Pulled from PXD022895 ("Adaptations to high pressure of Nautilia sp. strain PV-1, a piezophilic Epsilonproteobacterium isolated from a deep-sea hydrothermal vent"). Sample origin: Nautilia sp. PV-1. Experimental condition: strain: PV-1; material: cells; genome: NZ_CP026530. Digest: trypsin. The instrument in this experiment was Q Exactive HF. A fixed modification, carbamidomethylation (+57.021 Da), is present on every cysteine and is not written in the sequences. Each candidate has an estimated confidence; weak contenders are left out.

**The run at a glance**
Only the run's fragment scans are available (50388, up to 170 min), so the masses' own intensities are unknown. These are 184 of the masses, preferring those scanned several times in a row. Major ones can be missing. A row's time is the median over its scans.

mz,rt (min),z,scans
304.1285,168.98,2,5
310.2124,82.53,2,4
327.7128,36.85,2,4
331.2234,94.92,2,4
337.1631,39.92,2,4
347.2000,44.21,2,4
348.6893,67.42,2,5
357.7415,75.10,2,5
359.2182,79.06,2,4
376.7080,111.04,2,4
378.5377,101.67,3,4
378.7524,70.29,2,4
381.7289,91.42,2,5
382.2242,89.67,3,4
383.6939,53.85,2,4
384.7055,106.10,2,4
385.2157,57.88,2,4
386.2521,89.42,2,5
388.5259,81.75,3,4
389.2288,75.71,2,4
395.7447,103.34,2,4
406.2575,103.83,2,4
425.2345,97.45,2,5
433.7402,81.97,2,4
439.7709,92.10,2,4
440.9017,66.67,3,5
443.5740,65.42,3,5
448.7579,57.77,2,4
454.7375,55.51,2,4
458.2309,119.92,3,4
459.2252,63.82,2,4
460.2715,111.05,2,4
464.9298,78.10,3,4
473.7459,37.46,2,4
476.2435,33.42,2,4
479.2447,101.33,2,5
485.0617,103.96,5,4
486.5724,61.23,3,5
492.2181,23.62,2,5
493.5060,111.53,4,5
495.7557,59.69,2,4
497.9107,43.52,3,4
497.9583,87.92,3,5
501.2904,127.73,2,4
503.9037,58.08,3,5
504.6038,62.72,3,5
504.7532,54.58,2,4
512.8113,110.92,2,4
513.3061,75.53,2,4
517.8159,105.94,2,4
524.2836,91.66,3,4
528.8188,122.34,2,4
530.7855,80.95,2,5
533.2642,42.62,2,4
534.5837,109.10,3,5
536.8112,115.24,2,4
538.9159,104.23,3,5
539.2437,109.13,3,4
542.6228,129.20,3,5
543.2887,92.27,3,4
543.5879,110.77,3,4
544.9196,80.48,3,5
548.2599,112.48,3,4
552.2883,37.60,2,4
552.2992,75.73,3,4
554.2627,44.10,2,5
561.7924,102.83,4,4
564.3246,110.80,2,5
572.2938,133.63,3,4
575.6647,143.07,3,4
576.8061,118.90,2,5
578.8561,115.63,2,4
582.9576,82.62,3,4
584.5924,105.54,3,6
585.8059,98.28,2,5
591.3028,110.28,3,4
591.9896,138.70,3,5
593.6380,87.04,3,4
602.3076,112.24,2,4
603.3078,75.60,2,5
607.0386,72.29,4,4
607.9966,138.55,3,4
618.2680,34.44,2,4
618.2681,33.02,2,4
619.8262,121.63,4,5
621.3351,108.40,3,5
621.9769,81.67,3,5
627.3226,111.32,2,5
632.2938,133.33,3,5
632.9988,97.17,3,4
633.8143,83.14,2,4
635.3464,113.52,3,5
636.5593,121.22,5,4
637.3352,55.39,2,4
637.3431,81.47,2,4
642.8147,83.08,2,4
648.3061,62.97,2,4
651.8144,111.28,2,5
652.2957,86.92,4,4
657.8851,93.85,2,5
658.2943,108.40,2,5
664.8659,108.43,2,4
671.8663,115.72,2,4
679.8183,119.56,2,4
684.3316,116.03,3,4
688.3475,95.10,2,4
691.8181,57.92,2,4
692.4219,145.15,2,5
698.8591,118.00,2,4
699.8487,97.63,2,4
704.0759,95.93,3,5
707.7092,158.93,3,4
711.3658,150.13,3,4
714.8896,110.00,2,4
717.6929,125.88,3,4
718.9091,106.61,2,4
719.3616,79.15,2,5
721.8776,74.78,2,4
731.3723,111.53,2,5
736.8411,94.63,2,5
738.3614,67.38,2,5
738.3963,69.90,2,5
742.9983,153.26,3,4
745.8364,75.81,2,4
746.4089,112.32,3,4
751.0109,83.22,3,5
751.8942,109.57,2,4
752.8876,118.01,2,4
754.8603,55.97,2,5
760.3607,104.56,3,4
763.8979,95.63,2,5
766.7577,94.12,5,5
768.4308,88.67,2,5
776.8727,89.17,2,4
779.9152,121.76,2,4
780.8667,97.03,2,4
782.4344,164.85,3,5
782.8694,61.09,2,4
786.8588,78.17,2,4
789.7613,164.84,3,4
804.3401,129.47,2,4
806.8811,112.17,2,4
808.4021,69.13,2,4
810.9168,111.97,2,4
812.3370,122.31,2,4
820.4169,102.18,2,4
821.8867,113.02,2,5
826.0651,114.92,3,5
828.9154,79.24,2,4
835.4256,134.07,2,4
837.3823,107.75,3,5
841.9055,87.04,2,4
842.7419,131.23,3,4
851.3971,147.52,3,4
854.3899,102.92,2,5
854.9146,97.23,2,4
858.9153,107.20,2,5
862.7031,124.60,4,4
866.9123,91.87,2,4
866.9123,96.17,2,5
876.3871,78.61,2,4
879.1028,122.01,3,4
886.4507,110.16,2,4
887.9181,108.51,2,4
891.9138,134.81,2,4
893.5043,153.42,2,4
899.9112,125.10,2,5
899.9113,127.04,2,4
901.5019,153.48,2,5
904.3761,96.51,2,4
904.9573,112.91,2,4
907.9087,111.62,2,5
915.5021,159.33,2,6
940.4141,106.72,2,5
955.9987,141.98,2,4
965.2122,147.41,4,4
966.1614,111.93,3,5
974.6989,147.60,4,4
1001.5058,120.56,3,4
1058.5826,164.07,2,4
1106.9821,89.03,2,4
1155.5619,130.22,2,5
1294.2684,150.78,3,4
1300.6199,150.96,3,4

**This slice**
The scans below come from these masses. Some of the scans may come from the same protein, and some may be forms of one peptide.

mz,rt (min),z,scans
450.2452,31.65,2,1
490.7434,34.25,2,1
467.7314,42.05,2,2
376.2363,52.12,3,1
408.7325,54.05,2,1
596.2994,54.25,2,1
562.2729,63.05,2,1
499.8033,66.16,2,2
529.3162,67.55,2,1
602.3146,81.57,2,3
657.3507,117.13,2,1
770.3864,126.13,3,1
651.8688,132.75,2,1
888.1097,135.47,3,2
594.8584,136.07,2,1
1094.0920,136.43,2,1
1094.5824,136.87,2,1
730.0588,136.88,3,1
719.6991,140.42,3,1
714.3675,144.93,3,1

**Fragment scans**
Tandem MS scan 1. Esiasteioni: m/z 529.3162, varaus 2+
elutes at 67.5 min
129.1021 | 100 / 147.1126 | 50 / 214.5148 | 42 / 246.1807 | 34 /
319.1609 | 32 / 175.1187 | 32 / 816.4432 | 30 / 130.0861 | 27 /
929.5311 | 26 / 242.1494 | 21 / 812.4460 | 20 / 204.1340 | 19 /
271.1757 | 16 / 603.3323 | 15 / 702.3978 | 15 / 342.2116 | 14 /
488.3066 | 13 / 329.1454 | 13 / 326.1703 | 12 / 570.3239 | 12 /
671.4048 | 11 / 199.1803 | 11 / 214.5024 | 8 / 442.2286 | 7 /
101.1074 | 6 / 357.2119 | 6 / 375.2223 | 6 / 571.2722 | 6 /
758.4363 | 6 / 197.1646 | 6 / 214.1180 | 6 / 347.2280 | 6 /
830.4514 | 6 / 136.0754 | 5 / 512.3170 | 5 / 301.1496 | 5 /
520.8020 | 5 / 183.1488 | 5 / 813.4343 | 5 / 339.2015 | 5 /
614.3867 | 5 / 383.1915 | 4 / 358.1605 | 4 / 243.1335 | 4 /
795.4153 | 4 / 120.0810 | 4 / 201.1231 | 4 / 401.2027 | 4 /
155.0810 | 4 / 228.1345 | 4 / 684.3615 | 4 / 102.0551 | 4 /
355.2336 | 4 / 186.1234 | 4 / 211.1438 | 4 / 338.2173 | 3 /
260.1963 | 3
Possible sequences:
* KLNVDIEVK (confidence 99%)
Protein: Aspartokinase (NAMH_1214, B9LAF0, Nautilia profundicola)
Labelled peaks: 101.1074 a1+; 102.0551 immonium E; 129.1021 y1-H2O+; 130.0861 y1-NH3+; 147.1126 y1+; 246.1807 y2+; 329.1454 NVD internal; 338.2173 b3-H2O+; 339.2015 b3-NH3+; 357.2119 y3-H2O+; 358.1605 DIE internal; 375.2223 y3+; 442.2286 LNVD internal; 488.3066 y4+; 520.8020 p-NH3++; 570.3239 b5+; 603.3323 y5+; 702.3978 y6+; 795.4153 b7-NH3+; 812.4460 b7+; 816.4432 y7+; 929.5311 y8+

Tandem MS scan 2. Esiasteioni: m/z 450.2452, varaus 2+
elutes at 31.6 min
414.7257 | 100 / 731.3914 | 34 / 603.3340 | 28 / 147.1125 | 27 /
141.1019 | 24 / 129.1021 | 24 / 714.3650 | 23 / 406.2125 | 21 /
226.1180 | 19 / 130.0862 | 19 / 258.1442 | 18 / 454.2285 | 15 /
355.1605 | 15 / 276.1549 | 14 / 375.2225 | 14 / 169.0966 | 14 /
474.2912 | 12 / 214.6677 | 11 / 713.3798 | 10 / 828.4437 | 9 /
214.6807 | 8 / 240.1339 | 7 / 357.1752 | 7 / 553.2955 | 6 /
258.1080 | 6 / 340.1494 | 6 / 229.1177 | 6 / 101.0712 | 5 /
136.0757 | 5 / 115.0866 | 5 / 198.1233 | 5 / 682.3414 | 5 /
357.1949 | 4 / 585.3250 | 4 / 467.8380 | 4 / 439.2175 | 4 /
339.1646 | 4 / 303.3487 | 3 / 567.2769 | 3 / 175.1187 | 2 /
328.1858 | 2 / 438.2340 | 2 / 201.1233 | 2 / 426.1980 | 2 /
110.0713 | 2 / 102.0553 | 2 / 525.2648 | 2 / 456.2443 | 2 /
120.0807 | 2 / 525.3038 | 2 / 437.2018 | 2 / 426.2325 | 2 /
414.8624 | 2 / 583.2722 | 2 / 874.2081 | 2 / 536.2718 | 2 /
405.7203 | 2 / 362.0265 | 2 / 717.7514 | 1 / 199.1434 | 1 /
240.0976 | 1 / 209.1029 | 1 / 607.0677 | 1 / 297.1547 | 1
Possible sequences:
* APQEVVEK (confidence 99%)
Protein: Valine--tRNA ligase (valS, B9L9C7, Nautilia profundicola)
Labelled peaks: 101.0712 immonium Q; 102.0553 immonium E; 129.1021 y1-H2O+; 130.0862 y1-NH3+; 141.1019 a2+; 147.1125 y1+; 169.0966 b2+; 198.1233 PQ-CO internal; 199.1434 VV internal; 201.1233 EV-CO internal; 226.1180 PQ internal; 229.1177 EV internal; 240.0976 QE-H2O internal; 258.1080 QE internal; 258.1442 y2-H2O+; 276.1549 y2+; 297.1547 b3+; 328.1858 EVV internal; 339.1646 QEV-H2O internal; 355.1605 PQE internal; 357.1752 QEV internal; 357.1949 y6-H2O++; 375.2225 y3+; 405.7203 y7-H2O++; 406.2125 y7-NH3++; 414.7257 y7++; 426.1980 b4+; 454.2285 PQEV internal; 456.2443 QEVV internal; 474.2912 y4+; 525.2648 b5+; 553.2955 PQEVV internal; 585.3250 y5-H2O+; 603.3340 y5+; 682.3414 PQEVVE internal; 713.3798 y6-H2O+; 714.3650 y6-NH3+; 731.3914 y6+; 828.4437 y7+

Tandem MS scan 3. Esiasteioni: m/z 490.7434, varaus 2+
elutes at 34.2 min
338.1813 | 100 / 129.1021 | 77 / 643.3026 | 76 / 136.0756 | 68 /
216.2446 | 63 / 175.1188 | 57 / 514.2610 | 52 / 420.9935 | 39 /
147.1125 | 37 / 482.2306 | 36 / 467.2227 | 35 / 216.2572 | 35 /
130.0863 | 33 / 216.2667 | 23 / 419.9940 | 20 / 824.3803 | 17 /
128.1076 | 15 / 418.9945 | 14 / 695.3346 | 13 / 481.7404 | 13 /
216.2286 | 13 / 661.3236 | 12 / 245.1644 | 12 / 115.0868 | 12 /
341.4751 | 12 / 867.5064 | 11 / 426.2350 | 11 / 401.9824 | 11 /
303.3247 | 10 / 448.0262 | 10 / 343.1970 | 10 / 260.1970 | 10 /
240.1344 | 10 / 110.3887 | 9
Possible sequences:
* RELDEYR (confidence 98%)
Protein: Valine--tRNA ligase (valS, B9L9C7, Nautilia profundicola)
Labelled peaks: 136.0756 immonium Y; 175.1188 y1+; 338.1813 y2+; 467.2227 y3+; 481.7404 p-H2O++; 482.2306 p-NH3++; 514.2610 b4+; 643.3026 b5+; 695.3346 y5+; 824.3803 y6+

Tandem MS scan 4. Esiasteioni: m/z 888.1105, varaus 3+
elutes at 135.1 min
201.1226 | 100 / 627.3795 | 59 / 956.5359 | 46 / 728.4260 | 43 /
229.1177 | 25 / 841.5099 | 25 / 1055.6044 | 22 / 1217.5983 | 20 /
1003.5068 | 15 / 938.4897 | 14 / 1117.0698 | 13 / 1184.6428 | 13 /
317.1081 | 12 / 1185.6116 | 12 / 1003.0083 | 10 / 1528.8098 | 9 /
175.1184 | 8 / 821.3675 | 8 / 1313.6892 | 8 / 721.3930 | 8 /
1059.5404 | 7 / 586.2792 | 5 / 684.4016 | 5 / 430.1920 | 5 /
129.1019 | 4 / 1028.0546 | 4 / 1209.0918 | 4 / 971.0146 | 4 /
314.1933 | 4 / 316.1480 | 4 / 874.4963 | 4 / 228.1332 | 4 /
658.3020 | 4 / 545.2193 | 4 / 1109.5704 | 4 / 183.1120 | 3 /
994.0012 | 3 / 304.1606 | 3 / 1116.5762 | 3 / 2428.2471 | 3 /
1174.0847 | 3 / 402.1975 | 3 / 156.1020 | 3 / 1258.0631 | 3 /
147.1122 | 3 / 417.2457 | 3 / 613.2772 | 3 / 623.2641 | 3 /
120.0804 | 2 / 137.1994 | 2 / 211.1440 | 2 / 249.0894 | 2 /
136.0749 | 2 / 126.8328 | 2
Possible sequences:
* DISDNLETM[+15.9949]VSKEEVDITPLIER (confidence 99%)
Protein: Valine--tRNA ligase (valS, B9L9C7, Nautilia profundicola)
Labelled peaks: 175.1184 y1+; 201.1226 a2+; 211.1440 PL internal; 228.1332 NL internal; 229.1177 b2+; 249.0894 TM[+15.9949] internal; 304.1606 y2+; 314.1933 y5++; 316.1480 b3+; 317.1081 SDN internal; 417.2457 y3+; 430.1920 ISDN internal; 545.2193 b5+; 627.3795 y5+; 658.3020 b6+; 721.3930 y12++; 728.4260 y6+; 841.5099 y7+; 938.4897 y16++; 956.5359 y8+; 994.0012 y17-H2O++; 1003.0083 y17++; 1003.5068 y17++ 13C; 1055.6044 y9+; 1059.5404 y18++; 1116.5762 y19++; 1174.0847 y20++; 1184.6428 y10+; 1209.0918 y21-NH3++; 1217.5983 y21++; 1313.6892 y11+; 1528.8098 y13+

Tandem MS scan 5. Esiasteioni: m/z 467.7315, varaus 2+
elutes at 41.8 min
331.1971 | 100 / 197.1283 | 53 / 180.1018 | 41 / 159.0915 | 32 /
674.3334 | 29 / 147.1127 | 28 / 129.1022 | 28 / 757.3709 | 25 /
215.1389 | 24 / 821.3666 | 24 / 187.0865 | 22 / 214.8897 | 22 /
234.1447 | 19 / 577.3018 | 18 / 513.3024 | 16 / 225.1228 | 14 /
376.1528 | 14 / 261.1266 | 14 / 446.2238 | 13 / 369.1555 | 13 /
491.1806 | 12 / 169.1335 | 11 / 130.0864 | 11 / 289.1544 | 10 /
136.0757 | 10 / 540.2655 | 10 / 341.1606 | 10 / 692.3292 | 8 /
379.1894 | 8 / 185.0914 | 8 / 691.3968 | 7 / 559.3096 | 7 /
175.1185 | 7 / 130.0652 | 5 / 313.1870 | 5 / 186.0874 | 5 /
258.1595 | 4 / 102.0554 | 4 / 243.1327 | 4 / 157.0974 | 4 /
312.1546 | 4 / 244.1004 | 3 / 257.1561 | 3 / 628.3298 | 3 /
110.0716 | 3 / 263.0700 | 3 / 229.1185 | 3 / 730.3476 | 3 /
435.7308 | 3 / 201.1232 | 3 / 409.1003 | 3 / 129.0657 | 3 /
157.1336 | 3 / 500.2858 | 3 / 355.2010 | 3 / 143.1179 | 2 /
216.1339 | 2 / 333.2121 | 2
Possible sequences:
* IM[+15.9949]DIDPSK (confidence 99%)
Protein: Aspartokinase (NAMH_1214, B9LAF0, Nautilia profundicola)
Labelled peaks: 129.1022 y1-H2O+; 130.0864 y1-NH3+; 147.1127 y1+; 197.1283 b2-CH4SO+; 216.1339 y2-H2O+; 234.1447 y2+; 261.1266 b2+; 312.1546 b3-CH4SO+; 313.1870 y3-H2O+; 331.1971 y3+; 376.1528 b3+; 435.7308 p-CH4SO++; 446.2238 y4+; 491.1806 M[+15.9949]DID internal; 540.2655 b5-CH4SO+; 559.3096 y5+; 674.3334 y6+; 757.3709 y7-CH4SO+; 821.3666 y7+

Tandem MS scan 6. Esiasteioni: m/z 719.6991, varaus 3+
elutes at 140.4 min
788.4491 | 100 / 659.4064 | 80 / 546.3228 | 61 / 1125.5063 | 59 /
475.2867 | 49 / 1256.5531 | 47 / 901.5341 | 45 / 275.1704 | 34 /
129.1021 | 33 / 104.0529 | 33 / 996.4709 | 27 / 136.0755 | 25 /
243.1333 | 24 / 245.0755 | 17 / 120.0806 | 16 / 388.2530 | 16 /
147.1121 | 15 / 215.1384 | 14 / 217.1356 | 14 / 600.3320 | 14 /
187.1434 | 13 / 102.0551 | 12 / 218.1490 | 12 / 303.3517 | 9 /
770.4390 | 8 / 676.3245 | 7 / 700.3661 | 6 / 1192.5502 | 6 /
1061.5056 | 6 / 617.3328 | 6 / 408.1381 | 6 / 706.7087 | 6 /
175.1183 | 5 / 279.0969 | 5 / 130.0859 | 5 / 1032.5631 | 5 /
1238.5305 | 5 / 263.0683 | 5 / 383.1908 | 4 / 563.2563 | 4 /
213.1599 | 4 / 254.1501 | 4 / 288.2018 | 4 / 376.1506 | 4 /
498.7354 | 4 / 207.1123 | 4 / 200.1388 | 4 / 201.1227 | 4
Possible sequences: no peptide assigned

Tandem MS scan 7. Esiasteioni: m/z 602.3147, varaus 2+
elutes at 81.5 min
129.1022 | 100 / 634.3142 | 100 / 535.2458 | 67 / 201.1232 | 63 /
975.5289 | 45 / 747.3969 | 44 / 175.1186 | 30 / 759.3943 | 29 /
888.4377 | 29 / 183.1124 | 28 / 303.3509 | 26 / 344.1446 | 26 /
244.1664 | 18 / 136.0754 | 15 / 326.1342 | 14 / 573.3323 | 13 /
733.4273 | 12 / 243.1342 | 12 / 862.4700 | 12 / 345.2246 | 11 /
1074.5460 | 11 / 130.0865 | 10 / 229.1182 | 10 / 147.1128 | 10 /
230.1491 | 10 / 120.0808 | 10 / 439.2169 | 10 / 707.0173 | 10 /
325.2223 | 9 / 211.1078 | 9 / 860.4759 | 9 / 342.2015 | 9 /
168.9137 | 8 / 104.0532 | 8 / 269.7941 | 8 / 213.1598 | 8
Possible sequences:
* EVDLLVSSGER (confidence 99%)
Protein: Aspartokinase (NAMH_1214, B9LAF0, Nautilia profundicola)
Labelled peaks: 175.1186 y1+; 201.1232 a2+; 211.1078 b2-H2O+; 213.1598 LV internal; 229.1182 b2+; 326.1342 b3-H2O+; 342.2015 DLL internal; 344.1446 b3+; 439.2169 b4-H2O+; 535.2458 y5+; 634.3142 y6+; 747.3969 y7+; 860.4759 y8+

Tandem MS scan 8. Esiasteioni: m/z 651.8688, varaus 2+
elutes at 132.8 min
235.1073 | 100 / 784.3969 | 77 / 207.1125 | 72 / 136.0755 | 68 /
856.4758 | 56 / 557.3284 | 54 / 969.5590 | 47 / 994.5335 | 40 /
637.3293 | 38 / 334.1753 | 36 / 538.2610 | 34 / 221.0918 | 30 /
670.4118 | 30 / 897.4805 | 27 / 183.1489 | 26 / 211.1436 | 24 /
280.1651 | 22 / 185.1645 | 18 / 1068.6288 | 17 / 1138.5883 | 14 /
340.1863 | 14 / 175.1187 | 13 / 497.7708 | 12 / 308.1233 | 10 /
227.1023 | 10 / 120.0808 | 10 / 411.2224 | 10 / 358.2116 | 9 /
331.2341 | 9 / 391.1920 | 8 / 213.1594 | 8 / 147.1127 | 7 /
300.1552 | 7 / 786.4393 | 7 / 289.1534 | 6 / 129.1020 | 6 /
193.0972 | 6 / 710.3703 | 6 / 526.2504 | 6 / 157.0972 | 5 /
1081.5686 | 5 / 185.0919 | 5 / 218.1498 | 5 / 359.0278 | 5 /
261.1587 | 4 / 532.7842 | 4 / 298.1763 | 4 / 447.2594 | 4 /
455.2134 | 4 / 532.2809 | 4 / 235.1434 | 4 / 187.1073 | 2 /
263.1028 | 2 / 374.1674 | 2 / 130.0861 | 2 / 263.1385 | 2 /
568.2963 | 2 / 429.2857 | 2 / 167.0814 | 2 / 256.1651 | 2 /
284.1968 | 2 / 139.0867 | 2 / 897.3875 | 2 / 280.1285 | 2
Possible sequences:
* AYVLAN[+0.9840]LPELAK (confidence 98%)
Protein: Valine--tRNA ligase (valS, B9L9C7, Nautilia profundicola)
Labelled peaks: 129.1020 y1-H2O+; 130.0861 y1-NH3+; 136.0755 immonium Y; 147.1127 y1+; 183.1489 LP-CO internal; 185.1645 VL-CO internal; 207.1125 a2+; 211.1436 LP internal; 213.1594 VL internal; 218.1498 y2+; 227.1023 PE internal; 235.1073 b2+; 235.1434 YV-CO internal; 263.1385 YV internal; 284.1968 VLA internal; 300.1552 LAN[+0.9840] internal; 331.2341 y3+; 334.1753 b3+; 340.1863 LPE internal; 411.2224 PELA internal; 447.2594 b4+; 455.2134 N[+0.9840]LPE internal; 557.3284 y5+; 670.4118 y6+; 856.4758 y8+; 969.5590 y9+; 1068.6288 y10+

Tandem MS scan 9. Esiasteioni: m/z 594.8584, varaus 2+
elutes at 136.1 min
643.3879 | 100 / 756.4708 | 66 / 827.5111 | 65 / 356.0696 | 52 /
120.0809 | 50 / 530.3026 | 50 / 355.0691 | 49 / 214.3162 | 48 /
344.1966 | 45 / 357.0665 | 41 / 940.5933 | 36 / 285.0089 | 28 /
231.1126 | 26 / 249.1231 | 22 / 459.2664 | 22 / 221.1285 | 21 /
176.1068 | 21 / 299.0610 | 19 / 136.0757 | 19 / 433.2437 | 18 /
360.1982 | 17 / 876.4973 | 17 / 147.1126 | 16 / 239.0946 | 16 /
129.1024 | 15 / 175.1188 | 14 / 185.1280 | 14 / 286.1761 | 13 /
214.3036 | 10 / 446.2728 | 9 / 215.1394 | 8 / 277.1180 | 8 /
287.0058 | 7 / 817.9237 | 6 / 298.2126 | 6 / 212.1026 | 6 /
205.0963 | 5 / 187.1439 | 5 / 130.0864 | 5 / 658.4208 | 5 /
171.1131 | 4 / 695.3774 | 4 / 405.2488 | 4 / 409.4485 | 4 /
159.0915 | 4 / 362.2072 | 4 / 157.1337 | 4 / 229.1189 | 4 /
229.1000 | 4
Possible sequences:
* FTLAILAVQGR (confidence 99%)
Protein: Valine--tRNA ligase (valS, B9L9C7, Nautilia profundicola)
Labelled peaks: 120.0809 immonium F; 157.1337 LA-CO internal; 171.1131 AV internal; 175.1188 y1+; 185.1280 LA internal; 187.1439 TL-CO internal; 215.1394 TL internal; 221.1285 a2+; 231.1126 b2-H2O+; 249.1231 b2+; 286.1761 TLA internal; 298.2126 LAI internal; 344.1966 b3-H2O+; 360.1982 y3+; 362.2072 b3+; 405.2488 a4+; 433.2437 b4+; 459.2664 y4+; 530.3026 y5+; 643.3879 y6+; 756.4708 y7+; 827.5111 y8+; 940.5933 y9+

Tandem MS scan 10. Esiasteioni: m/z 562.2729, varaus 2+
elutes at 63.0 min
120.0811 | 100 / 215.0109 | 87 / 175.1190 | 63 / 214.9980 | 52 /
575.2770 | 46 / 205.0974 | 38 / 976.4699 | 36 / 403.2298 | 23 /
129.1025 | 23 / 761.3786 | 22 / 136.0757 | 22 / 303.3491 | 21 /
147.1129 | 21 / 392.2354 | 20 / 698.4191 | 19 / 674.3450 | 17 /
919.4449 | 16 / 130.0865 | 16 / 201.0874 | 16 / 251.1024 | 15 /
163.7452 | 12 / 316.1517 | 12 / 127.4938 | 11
Possible sequences:
* FGGTSVGDLDR (confidence 99%)
Protein: Aspartokinase (NAMH_1214, B9LAF0, Nautilia profundicola)
Labelled peaks: 120.0811 immonium F; 175.1190 y1+; 205.0974 b2+; 403.2298 y3+; 575.2770 y5+; 674.3450 y6+; 761.3786 y7+; 919.4449 y9+; 976.4699 y10+

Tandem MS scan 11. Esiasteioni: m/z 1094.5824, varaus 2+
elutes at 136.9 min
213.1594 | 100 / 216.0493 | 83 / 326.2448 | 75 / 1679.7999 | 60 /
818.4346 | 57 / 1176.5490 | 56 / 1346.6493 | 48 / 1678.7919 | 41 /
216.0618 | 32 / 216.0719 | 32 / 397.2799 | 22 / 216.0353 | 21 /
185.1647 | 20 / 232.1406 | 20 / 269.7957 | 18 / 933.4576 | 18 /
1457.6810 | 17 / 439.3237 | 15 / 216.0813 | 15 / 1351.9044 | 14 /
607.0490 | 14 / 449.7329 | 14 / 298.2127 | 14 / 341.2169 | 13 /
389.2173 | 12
Possible sequences:
* IVIIAGFQGINEN[+0.9840]GDVTTLGR (confidence 90%)
Protein: Aspartokinase (NAMH_1214, B9LAF0, Nautilia profundicola)
Labelled peaks: 185.1647 a2+; 213.1594 b2+; 232.1406 y2+; 298.2127 IIA internal; 326.2448 b3+; 389.2173 IAGF internal; 397.2799 VIIA internal; 439.3237 b4+; 818.4346 y8+; 933.4576 y9+; 1176.5490 y11+; 1346.6493 y13+; 1457.6810 y14-NH3+; 1678.7919 y16+; 1679.7999 y16+ 13C

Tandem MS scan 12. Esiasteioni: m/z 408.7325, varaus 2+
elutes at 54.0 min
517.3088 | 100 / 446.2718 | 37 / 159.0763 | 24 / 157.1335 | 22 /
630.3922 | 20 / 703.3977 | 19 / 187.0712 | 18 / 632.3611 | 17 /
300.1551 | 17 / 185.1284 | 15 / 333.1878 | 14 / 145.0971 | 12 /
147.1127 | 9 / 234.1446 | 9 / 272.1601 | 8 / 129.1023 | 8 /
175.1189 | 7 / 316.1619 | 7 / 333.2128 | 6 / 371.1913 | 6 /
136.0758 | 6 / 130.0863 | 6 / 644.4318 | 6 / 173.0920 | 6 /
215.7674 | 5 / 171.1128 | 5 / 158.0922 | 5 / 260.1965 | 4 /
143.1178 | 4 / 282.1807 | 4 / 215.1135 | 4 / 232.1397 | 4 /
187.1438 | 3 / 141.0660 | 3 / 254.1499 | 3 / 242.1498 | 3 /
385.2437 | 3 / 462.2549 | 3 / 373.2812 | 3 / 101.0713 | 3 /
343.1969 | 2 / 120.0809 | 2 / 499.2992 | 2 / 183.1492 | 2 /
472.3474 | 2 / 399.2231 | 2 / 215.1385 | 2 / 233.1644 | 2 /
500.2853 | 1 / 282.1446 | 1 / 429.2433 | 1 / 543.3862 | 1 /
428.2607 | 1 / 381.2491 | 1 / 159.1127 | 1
Possible sequences:
* DAIALTGR (confidence 99%)
Protein: Aspartokinase (NAMH_1214, B9LAF0, Nautilia profundicola)
Labelled peaks: 157.1335 AI-CO internal; 158.0922 y1-NH3+; 159.0763 a2+; 175.1189 y1+; 185.1284 AI internal; 187.0712 b2+; 187.1438 LT-CO internal; 215.1135 y2-NH3+; 215.1385 LT internal; 232.1397 y2+; 272.1601 a3+; 282.1446 b3-H2O+; 300.1551 b3+; 316.1619 y3-NH3+; 333.1878 y3+; 343.1969 a4+; 371.1913 b4+; 428.2607 y4-H2O+; 429.2433 y4-NH3+; 446.2718 y4+; 499.2992 y5-H2O+; 500.2853 y5-NH3+; 517.3088 y5+; 630.3922 y6+

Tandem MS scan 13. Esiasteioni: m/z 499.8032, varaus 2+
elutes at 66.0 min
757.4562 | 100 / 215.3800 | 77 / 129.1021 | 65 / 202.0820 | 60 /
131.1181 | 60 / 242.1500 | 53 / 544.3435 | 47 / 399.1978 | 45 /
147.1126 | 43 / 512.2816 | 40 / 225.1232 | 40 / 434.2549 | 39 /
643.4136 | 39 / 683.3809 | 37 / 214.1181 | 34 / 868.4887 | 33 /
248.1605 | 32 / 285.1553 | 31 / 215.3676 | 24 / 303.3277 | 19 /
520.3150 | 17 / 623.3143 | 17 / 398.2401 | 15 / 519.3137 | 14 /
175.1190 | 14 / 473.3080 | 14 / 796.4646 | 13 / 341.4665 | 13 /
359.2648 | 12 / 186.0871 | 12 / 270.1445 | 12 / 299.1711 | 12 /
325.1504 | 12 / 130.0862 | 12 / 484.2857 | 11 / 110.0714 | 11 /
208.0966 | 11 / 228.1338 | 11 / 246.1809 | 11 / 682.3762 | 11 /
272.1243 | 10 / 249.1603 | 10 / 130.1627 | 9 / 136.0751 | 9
Possible sequences:
* IQNVANIVK (confidence 99%)
Protein: Aspartokinase (NAMH_1214, B9LAF0, Nautilia profundicola)
Labelled peaks: 129.1021 y1-H2O+; 130.0862 y1-NH3+; 147.1126 y1+; 225.1232 b2-NH3+; 242.1500 b2+; 246.1809 y2+; 285.1553 NVA internal; 299.1711 ANI internal; 359.2648 y3+; 398.2401 VANI internal; 399.1978 NVAN internal; 473.3080 y4+; 544.3435 y5+; 623.3143 b6-NH3+; 643.4136 y6+; 757.4562 y7+; 868.4887 y8-NH3+

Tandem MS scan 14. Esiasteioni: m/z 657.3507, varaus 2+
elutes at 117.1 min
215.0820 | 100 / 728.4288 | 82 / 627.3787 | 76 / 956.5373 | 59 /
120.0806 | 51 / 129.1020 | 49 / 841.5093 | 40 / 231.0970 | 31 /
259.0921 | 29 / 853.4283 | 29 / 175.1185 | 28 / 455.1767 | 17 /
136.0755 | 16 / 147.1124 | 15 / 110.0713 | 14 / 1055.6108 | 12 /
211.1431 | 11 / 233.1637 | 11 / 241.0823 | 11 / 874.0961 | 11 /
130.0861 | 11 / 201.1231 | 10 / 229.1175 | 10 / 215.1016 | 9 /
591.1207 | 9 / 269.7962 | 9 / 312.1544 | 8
Relative to scan 4, this peptide measures about 1348.62 Da lighter. Recurring here: scan 4's y1+, y5+, y6+, y7+, y8+ and y9+.
Possible sequences:
* EEVDITPLIER (confidence 99%)
Protein: Valine--tRNA ligase (valS, B9L9C7, Nautilia profundicola)
Labelled peaks: 175.1185 y1+; 201.1231 EV-CO internal; 211.1431 PL internal; 215.1016 VD internal; 229.1175 EV internal; 231.0970 a2+; 241.0823 b2-H2O+; 259.0921 b2+; 455.1767 b4-H2O+; 627.3787 y5+; 728.4288 y6+; 841.5093 y7+; 956.5373 y8+; 1055.6108 y9+

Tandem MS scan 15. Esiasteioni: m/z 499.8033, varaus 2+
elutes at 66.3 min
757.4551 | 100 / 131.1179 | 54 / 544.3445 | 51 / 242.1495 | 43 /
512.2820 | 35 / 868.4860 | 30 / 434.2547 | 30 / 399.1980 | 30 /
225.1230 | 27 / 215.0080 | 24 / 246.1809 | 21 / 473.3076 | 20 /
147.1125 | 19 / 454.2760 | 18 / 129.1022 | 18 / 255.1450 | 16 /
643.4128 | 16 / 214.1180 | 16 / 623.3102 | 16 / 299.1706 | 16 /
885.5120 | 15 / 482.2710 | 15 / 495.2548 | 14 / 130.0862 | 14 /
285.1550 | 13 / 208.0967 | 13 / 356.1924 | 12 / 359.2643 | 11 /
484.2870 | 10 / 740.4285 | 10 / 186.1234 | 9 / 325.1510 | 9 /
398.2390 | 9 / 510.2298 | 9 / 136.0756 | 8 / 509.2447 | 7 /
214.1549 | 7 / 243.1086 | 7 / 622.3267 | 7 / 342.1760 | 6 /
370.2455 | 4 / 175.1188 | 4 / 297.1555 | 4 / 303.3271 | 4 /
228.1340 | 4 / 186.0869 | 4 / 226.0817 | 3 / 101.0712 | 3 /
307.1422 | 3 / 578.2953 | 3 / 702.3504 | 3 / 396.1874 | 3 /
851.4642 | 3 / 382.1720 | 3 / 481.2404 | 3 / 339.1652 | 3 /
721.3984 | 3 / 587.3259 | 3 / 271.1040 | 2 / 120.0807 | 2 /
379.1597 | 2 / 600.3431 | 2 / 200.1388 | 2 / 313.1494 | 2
Same precursor as scan 13 and at about the same time. Shared peaks include that scan's b2+, y1+, y2+, y3+, y4+, y5+, y6+ and y7+.
Possible sequences:
* IQNVANIVK (confidence 99%)
Protein: Aspartokinase (NAMH_1214, B9LAF0, Nautilia profundicola)
Labelled peaks: 101.0712 immonium Q; 129.1022 y1-H2O+; 130.0862 y1-NH3+; 147.1125 y1+; 186.0869 AN internal; 186.1234 NV-CO internal; 200.1388 NI-CO internal; 214.1180 NV internal; 214.1549 a2+; 225.1230 b2-NH3+; 228.1340 NI internal; 242.1495 b2+; 243.1086 QN internal; 246.1809 y2+; 285.1550 NVA internal; 299.1706 ANI internal; 339.1652 b3-NH3+; 342.1760 QNV internal; 356.1924 b3+; 359.2643 y3+; 398.2390 VANI internal; 399.1980 NVAN internal; 473.3076 y4+; 544.3445 y5+; 622.3267 b6-H2O+; 623.3102 b6-NH3+; 643.4128 y6+; 740.4285 y7-NH3+; 757.4551 y7+; 868.4860 y8-NH3+; 885.5120 y8+

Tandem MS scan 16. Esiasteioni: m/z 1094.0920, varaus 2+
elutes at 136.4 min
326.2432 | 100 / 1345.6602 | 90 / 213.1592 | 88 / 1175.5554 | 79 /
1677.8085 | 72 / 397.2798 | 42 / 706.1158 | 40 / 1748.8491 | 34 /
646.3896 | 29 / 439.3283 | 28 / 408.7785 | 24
Against scan 11, this peptide measures about 0.98 Da lighter. The peaks in common include that scan's b2+, b3+ and b4+. Shifted by that mass: scan 11's y11+ to 1175.5554, y13+ to 1345.6602, y16+ to 1677.8085.
Possible sequences:
* IVIIAGFQGINENGDVTTLGR (confidence 90%)
Protein: Aspartokinase (NAMH_1214, B9LAF0, Nautilia profundicola)
Labelled peaks: 213.1592 b2+; 326.2432 b3+; 397.2798 VIIA internal; 439.3283 b4+; 646.3896 y6+; 1175.5554 y11+; 1345.6602 y13+; 1677.8085 y16+; 1748.8491 y17+

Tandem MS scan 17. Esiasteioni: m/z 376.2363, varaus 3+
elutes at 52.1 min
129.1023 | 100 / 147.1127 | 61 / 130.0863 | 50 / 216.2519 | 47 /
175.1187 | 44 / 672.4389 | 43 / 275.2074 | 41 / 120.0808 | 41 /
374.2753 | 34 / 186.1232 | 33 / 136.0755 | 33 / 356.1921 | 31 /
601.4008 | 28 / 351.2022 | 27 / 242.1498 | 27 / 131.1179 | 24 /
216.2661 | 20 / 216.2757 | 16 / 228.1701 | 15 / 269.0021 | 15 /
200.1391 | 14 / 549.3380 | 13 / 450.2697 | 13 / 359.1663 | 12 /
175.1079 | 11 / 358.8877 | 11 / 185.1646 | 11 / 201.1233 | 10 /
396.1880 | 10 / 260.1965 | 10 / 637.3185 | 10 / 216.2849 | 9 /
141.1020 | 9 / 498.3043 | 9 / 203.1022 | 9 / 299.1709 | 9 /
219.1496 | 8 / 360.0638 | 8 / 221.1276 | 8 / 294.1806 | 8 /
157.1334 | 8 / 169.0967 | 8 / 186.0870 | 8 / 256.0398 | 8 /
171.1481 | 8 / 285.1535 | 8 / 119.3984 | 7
Compared with scan 15, this peptide measures about 128.10 Da heavier. Shared peaks include scan 15's b2+, b3+ and y1+. Shifted by that mass: scan 15's y2+ to 374.2753 (y3+ here), y4+ to 601.4008 (y5+ here), y5+ to 672.4389 (y6+ here).
Possible sequences:
* IQNVANIVKK (confidence 98%)
Protein: Aspartokinase (NAMH_1214, B9LAF0, Nautilia profundicola)
Labelled peaks: 129.1023 y1-H2O+; 130.0863 y1-NH3+; 147.1127 y1+; 242.1498 b2+; 275.2074 y2+; 285.1535 NVA internal; 299.1709 ANI internal; 356.1921 b3+; 374.2753 y3+; 601.4008 y5+; 672.4389 y6+

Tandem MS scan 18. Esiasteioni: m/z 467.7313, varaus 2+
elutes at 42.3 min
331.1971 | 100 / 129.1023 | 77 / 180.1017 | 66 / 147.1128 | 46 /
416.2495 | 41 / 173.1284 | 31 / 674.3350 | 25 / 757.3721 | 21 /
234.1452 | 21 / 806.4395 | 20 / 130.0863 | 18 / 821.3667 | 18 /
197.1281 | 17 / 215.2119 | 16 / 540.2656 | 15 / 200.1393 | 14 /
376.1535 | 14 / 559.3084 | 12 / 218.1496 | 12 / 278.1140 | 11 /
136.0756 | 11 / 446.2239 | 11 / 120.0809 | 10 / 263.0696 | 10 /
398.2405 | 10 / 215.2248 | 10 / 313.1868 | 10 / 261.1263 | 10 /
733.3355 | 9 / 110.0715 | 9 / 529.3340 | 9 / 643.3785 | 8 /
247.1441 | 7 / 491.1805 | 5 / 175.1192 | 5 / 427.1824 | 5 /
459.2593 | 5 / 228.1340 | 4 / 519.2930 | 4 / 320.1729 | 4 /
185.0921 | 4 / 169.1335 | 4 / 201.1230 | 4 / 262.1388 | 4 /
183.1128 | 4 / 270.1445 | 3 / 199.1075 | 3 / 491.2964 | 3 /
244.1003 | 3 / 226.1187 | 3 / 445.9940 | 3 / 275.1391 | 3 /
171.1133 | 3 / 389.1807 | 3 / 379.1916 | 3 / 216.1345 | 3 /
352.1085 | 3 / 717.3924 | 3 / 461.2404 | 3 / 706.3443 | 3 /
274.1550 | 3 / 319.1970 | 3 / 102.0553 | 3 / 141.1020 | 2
The same precursor as scan 5. Recurring here: that scan's b3+, y1+, y2+, y3+, y4+, y5+, y6+ and y7+.
Possible sequences:
* IM[+15.9949]DIDPSK (confidence 99%)
Protein: Aspartokinase (NAMH_1214, B9LAF0, Nautilia profundicola)
Labelled peaks: 129.1023 y1-H2O+; 130.0863 y1-NH3+; 147.1128 y1+; 197.1281 b2-CH4SO+; 216.1345 y2-H2O+; 234.1452 y2+; 261.1263 b2+; 313.1868 y3-H2O+; 331.1971 y3+; 376.1535 b3+; 446.2239 y4+; 491.1805 M[+15.9949]DID internal; 540.2656 b5-CH4SO+; 559.3084 y5+; 674.3350 y6+; 757.3721 y7-CH4SO+; 821.3667 y7+
Probably co-isolated: KYNIPTAK, charge 2, m/z 467.77; its peaks: 218.1496 y2+; 319.1970 y3+; 416.2495 y4+; 519.2930 b4+; 529.3340 y5+; 643.3785 y6+; 717.3924 b6+; 806.4395 y7+

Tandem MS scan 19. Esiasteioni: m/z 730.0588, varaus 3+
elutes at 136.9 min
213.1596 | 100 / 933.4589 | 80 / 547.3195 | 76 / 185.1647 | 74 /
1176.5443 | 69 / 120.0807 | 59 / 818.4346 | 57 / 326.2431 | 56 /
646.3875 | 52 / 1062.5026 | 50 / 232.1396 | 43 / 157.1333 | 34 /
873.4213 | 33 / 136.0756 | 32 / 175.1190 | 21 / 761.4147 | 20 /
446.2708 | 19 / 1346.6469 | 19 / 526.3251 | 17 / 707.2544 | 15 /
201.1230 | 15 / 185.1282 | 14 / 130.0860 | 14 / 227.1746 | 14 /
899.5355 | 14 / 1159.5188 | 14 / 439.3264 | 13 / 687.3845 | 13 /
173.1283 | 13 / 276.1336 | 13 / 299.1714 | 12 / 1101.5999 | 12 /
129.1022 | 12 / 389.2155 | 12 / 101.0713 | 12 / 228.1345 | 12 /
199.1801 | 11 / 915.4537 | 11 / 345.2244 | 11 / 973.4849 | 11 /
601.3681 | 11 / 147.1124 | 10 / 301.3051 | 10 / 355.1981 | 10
Same neutral mass as scan 11, in a different charge state and at about the same time. Shared peaks include scan 11's b2+, b3+, b4+, y2+, y8+, y9+, y11+ and y13+.
Possible sequences:
* IVIIAGFQGINEN[+0.9840]GDVTTLGR (confidence 99%)
Protein: Aspartokinase (NAMH_1214, B9LAF0, Nautilia profundicola)
Labelled peaks: 101.0713 immonium Q; 120.0807 immonium F; 157.1333 IA-CO internal; 173.1283 VT-CO internal; 175.1190 y1+; 185.1282 IA internal; 185.1647 a2+; 199.1801 II-CO internal; 201.1230 VT internal; 213.1596 b2+; 227.1746 II internal; 228.1345 IN internal; 232.1396 y2+; 276.1336 FQ internal; 299.1714 QGI internal; 326.2431 b3+; 345.2244 y3+; 389.2155 IAGF internal; 439.3264 b4+; 446.2708 y4+; 547.3195 y5+; 646.3875 y6+; 761.4147 y7+; 818.4346 y8+; 899.5355 b9+; 915.4537 y9-H2O+; 933.4589 y9+; 1062.5026 y10+; 1159.5188 y11-NH3+; 1176.5443 y11+; 1346.6469 y13+

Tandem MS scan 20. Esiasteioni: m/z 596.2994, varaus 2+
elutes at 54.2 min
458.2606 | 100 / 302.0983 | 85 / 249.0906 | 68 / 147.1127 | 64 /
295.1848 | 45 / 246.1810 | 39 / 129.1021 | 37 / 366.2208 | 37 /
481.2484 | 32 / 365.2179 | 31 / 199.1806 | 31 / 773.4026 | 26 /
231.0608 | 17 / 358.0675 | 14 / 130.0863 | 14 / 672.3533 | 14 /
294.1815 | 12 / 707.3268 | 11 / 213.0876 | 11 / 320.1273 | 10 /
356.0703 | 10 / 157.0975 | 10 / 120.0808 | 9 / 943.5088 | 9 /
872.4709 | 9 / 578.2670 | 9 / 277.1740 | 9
Possible sequences:
* M[+15.9949]TAVTVDPDVK (confidence 99%)
Protein: TrkA (NAMH_1581, B9L6I0, Nautilia profundicola)
Labelled peaks: 129.1021 y1-H2O+; 130.0863 y1-NH3+; 147.1127 y1+; 213.0876 DP internal; 246.1810 y2+; 249.0906 b2+; 320.1273 b3+; 458.2606 y4+; 672.3533 y6+; 773.4026 y7+; 872.4709 y8+; 943.5088 y9+

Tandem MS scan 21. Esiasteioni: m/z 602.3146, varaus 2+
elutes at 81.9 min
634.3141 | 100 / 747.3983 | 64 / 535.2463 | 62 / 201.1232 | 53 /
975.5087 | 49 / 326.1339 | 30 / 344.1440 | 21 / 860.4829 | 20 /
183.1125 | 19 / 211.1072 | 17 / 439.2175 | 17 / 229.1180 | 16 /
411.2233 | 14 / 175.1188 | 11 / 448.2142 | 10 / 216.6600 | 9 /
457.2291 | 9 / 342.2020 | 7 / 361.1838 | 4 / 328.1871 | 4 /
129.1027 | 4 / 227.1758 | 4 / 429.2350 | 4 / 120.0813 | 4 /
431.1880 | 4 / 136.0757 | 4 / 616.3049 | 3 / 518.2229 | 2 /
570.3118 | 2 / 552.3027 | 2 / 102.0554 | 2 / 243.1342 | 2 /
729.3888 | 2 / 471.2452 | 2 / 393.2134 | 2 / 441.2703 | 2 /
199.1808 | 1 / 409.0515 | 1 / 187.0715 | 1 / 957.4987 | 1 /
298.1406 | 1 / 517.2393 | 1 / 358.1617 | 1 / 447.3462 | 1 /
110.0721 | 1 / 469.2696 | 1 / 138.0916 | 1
The same precursor as scan 7 and at about the same time. Shared peaks include that scan's b2+, b3+, y1+, y5+, y6+, y7+ and y8+.
Possible sequences:
* EVDLLVSSGER (confidence 99%)
Protein: Aspartokinase (NAMH_1214, B9LAF0, Nautilia profundicola)
Labelled peaks: 102.0554 a1+; 175.1188 y1+; 187.0715 GE internal; 199.1808 LL-CO internal; 201.1232 a2+; 211.1072 b2-H2O+; 227.1758 LL internal; 229.1180 b2+; 326.1339 b3-H2O+; 328.1871 VDL internal; 342.2020 DLL internal; 344.1440 b3+; 361.1838 y3+; 429.2350 a4+; 431.1880 y4-NH3+; 439.2175 b4-H2O+; 441.2703 VDLL internal; 448.2142 y4+; 457.2291 b4+; 517.2393 y5-H2O+; 518.2229 y5-NH3+; 535.2463 y5+; 552.3027 b5-H2O+; 570.3118 b5+; 616.3049 y6-H2O+; 634.3141 y6+; 729.3888 y7-H2O+; 747.3983 y7+; 860.4829 y8+; 957.4987 y9-H2O+; 975.5087 y9+

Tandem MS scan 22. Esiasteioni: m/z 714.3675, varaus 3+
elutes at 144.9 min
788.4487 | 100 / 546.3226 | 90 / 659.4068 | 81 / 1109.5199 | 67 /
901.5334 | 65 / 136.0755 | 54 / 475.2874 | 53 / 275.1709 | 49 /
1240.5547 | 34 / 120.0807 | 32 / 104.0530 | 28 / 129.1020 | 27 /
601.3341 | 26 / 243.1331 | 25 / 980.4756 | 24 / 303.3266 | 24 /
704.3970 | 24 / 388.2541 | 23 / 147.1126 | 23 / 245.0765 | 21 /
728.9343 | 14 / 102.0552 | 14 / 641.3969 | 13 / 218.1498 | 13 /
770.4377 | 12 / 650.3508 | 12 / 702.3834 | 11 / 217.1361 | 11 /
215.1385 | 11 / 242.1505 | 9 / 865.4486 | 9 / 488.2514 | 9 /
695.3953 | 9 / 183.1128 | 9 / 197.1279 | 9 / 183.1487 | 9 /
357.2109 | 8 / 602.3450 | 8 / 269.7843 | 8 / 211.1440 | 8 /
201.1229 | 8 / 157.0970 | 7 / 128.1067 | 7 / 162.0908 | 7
Possible sequences: unidentified

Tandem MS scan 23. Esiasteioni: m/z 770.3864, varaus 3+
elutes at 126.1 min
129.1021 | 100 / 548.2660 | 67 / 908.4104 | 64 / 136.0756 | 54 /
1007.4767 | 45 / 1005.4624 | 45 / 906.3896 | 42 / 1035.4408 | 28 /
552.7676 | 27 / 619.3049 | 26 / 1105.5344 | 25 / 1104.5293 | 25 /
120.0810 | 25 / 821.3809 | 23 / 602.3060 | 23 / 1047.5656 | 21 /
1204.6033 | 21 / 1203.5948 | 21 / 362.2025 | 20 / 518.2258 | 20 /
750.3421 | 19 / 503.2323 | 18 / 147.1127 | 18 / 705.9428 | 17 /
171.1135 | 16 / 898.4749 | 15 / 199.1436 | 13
Possible sequences:
* KYADEGNQVVVVVSAMAGETNK (confidence 99%)
Protein: Aspartokinase (NAMH_1214, B9LAF0, Nautilia profundicola)
Labelled peaks: 129.1021 y1-H2O+; 136.0756 immonium Y; 147.1127 y1+; 199.1436 VV internal; 362.2025 y3+; 503.2323 b9++; 548.2660 y5+; 552.7676 b10++; 602.3060 b11++; 619.3049 y6+; 750.3421 y7+; 821.3809 y8+; 906.3896 b8+; 908.4104 y9+; 1005.4624 b9+; 1007.4767 y10+; 1104.5293 b10+; 1105.5344 b10+ 13C; 1203.5948 b11+; 1204.6033 b11+ 13C

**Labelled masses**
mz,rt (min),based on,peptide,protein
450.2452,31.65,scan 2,APQEVVEK,valS
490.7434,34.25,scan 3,RELDEYR,valS
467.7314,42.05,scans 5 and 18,IM[+15.9949]DIDPSK,Aspartokinase (B9LAF0)
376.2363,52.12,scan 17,IQNVANIVKK,Aspartokinase (B9LAF0)
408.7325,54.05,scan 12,DAIALTGR,Aspartokinase (B9LAF0)
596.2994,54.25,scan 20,M[+15.9949]TAVTVDPDVK,TrkA (B9L6I0)
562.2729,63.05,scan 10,FGGTSVGDLDR,Aspartokinase (B9LAF0)
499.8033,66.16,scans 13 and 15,IQNVANIVK,Aspartokinase (B9LAF0)
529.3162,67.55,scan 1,KLNVDIEVK,Aspartokinase (B9LAF0)
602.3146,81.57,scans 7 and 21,EVDLLVSSGER,Aspartokinase (B9LAF0)
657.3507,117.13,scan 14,EEVDITPLIER,valS
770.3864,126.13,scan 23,KYADEGNQVVVVVSAMAGETNK,Aspartokinase (B9LAF0)
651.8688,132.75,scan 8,AYVLAN[+0.9840]LPELAK,valS
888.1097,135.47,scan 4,DISDNLETM[+15.9949]VSKEEVDITPLIER,valS
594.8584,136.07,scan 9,FTLAILAVQGR,valS
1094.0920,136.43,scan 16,IVIIAGFQGINENGDVTTLGR,Aspartokinase (B9LAF0)
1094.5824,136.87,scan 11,IVIIAGFQGINEN[+0.9840]GDVTTLGR,Aspartokinase (B9LAF0)
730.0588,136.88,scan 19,IVIIAGFQGINEN[+0.9840]GDVTTLGR,Aspartokinase (B9LAF0)
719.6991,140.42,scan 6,no label,-
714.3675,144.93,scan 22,no label,-

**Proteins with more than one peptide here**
- Scans 1, 5, 7, 10, 11, 12, 13, 15, 16, 17, 18, 19, 21 and 23: 9 peptides of Aspartokinase (NAMH_1214, B9LAF0, Nautilia profundicola). These scans cover residues 7-48, 64-74, 90-97, 112-119, 129-149 and 220-228 of its 402 residues.
- Scans 2, 3, 4, 8, 9 and 14: 6 peptides of Valine--tRNA ligase (valS, B9L9C7, Nautilia profundicola). These scans cover residues 551-561, 623-629, 741-752, 777-799 and 827-834 of its 858 residues.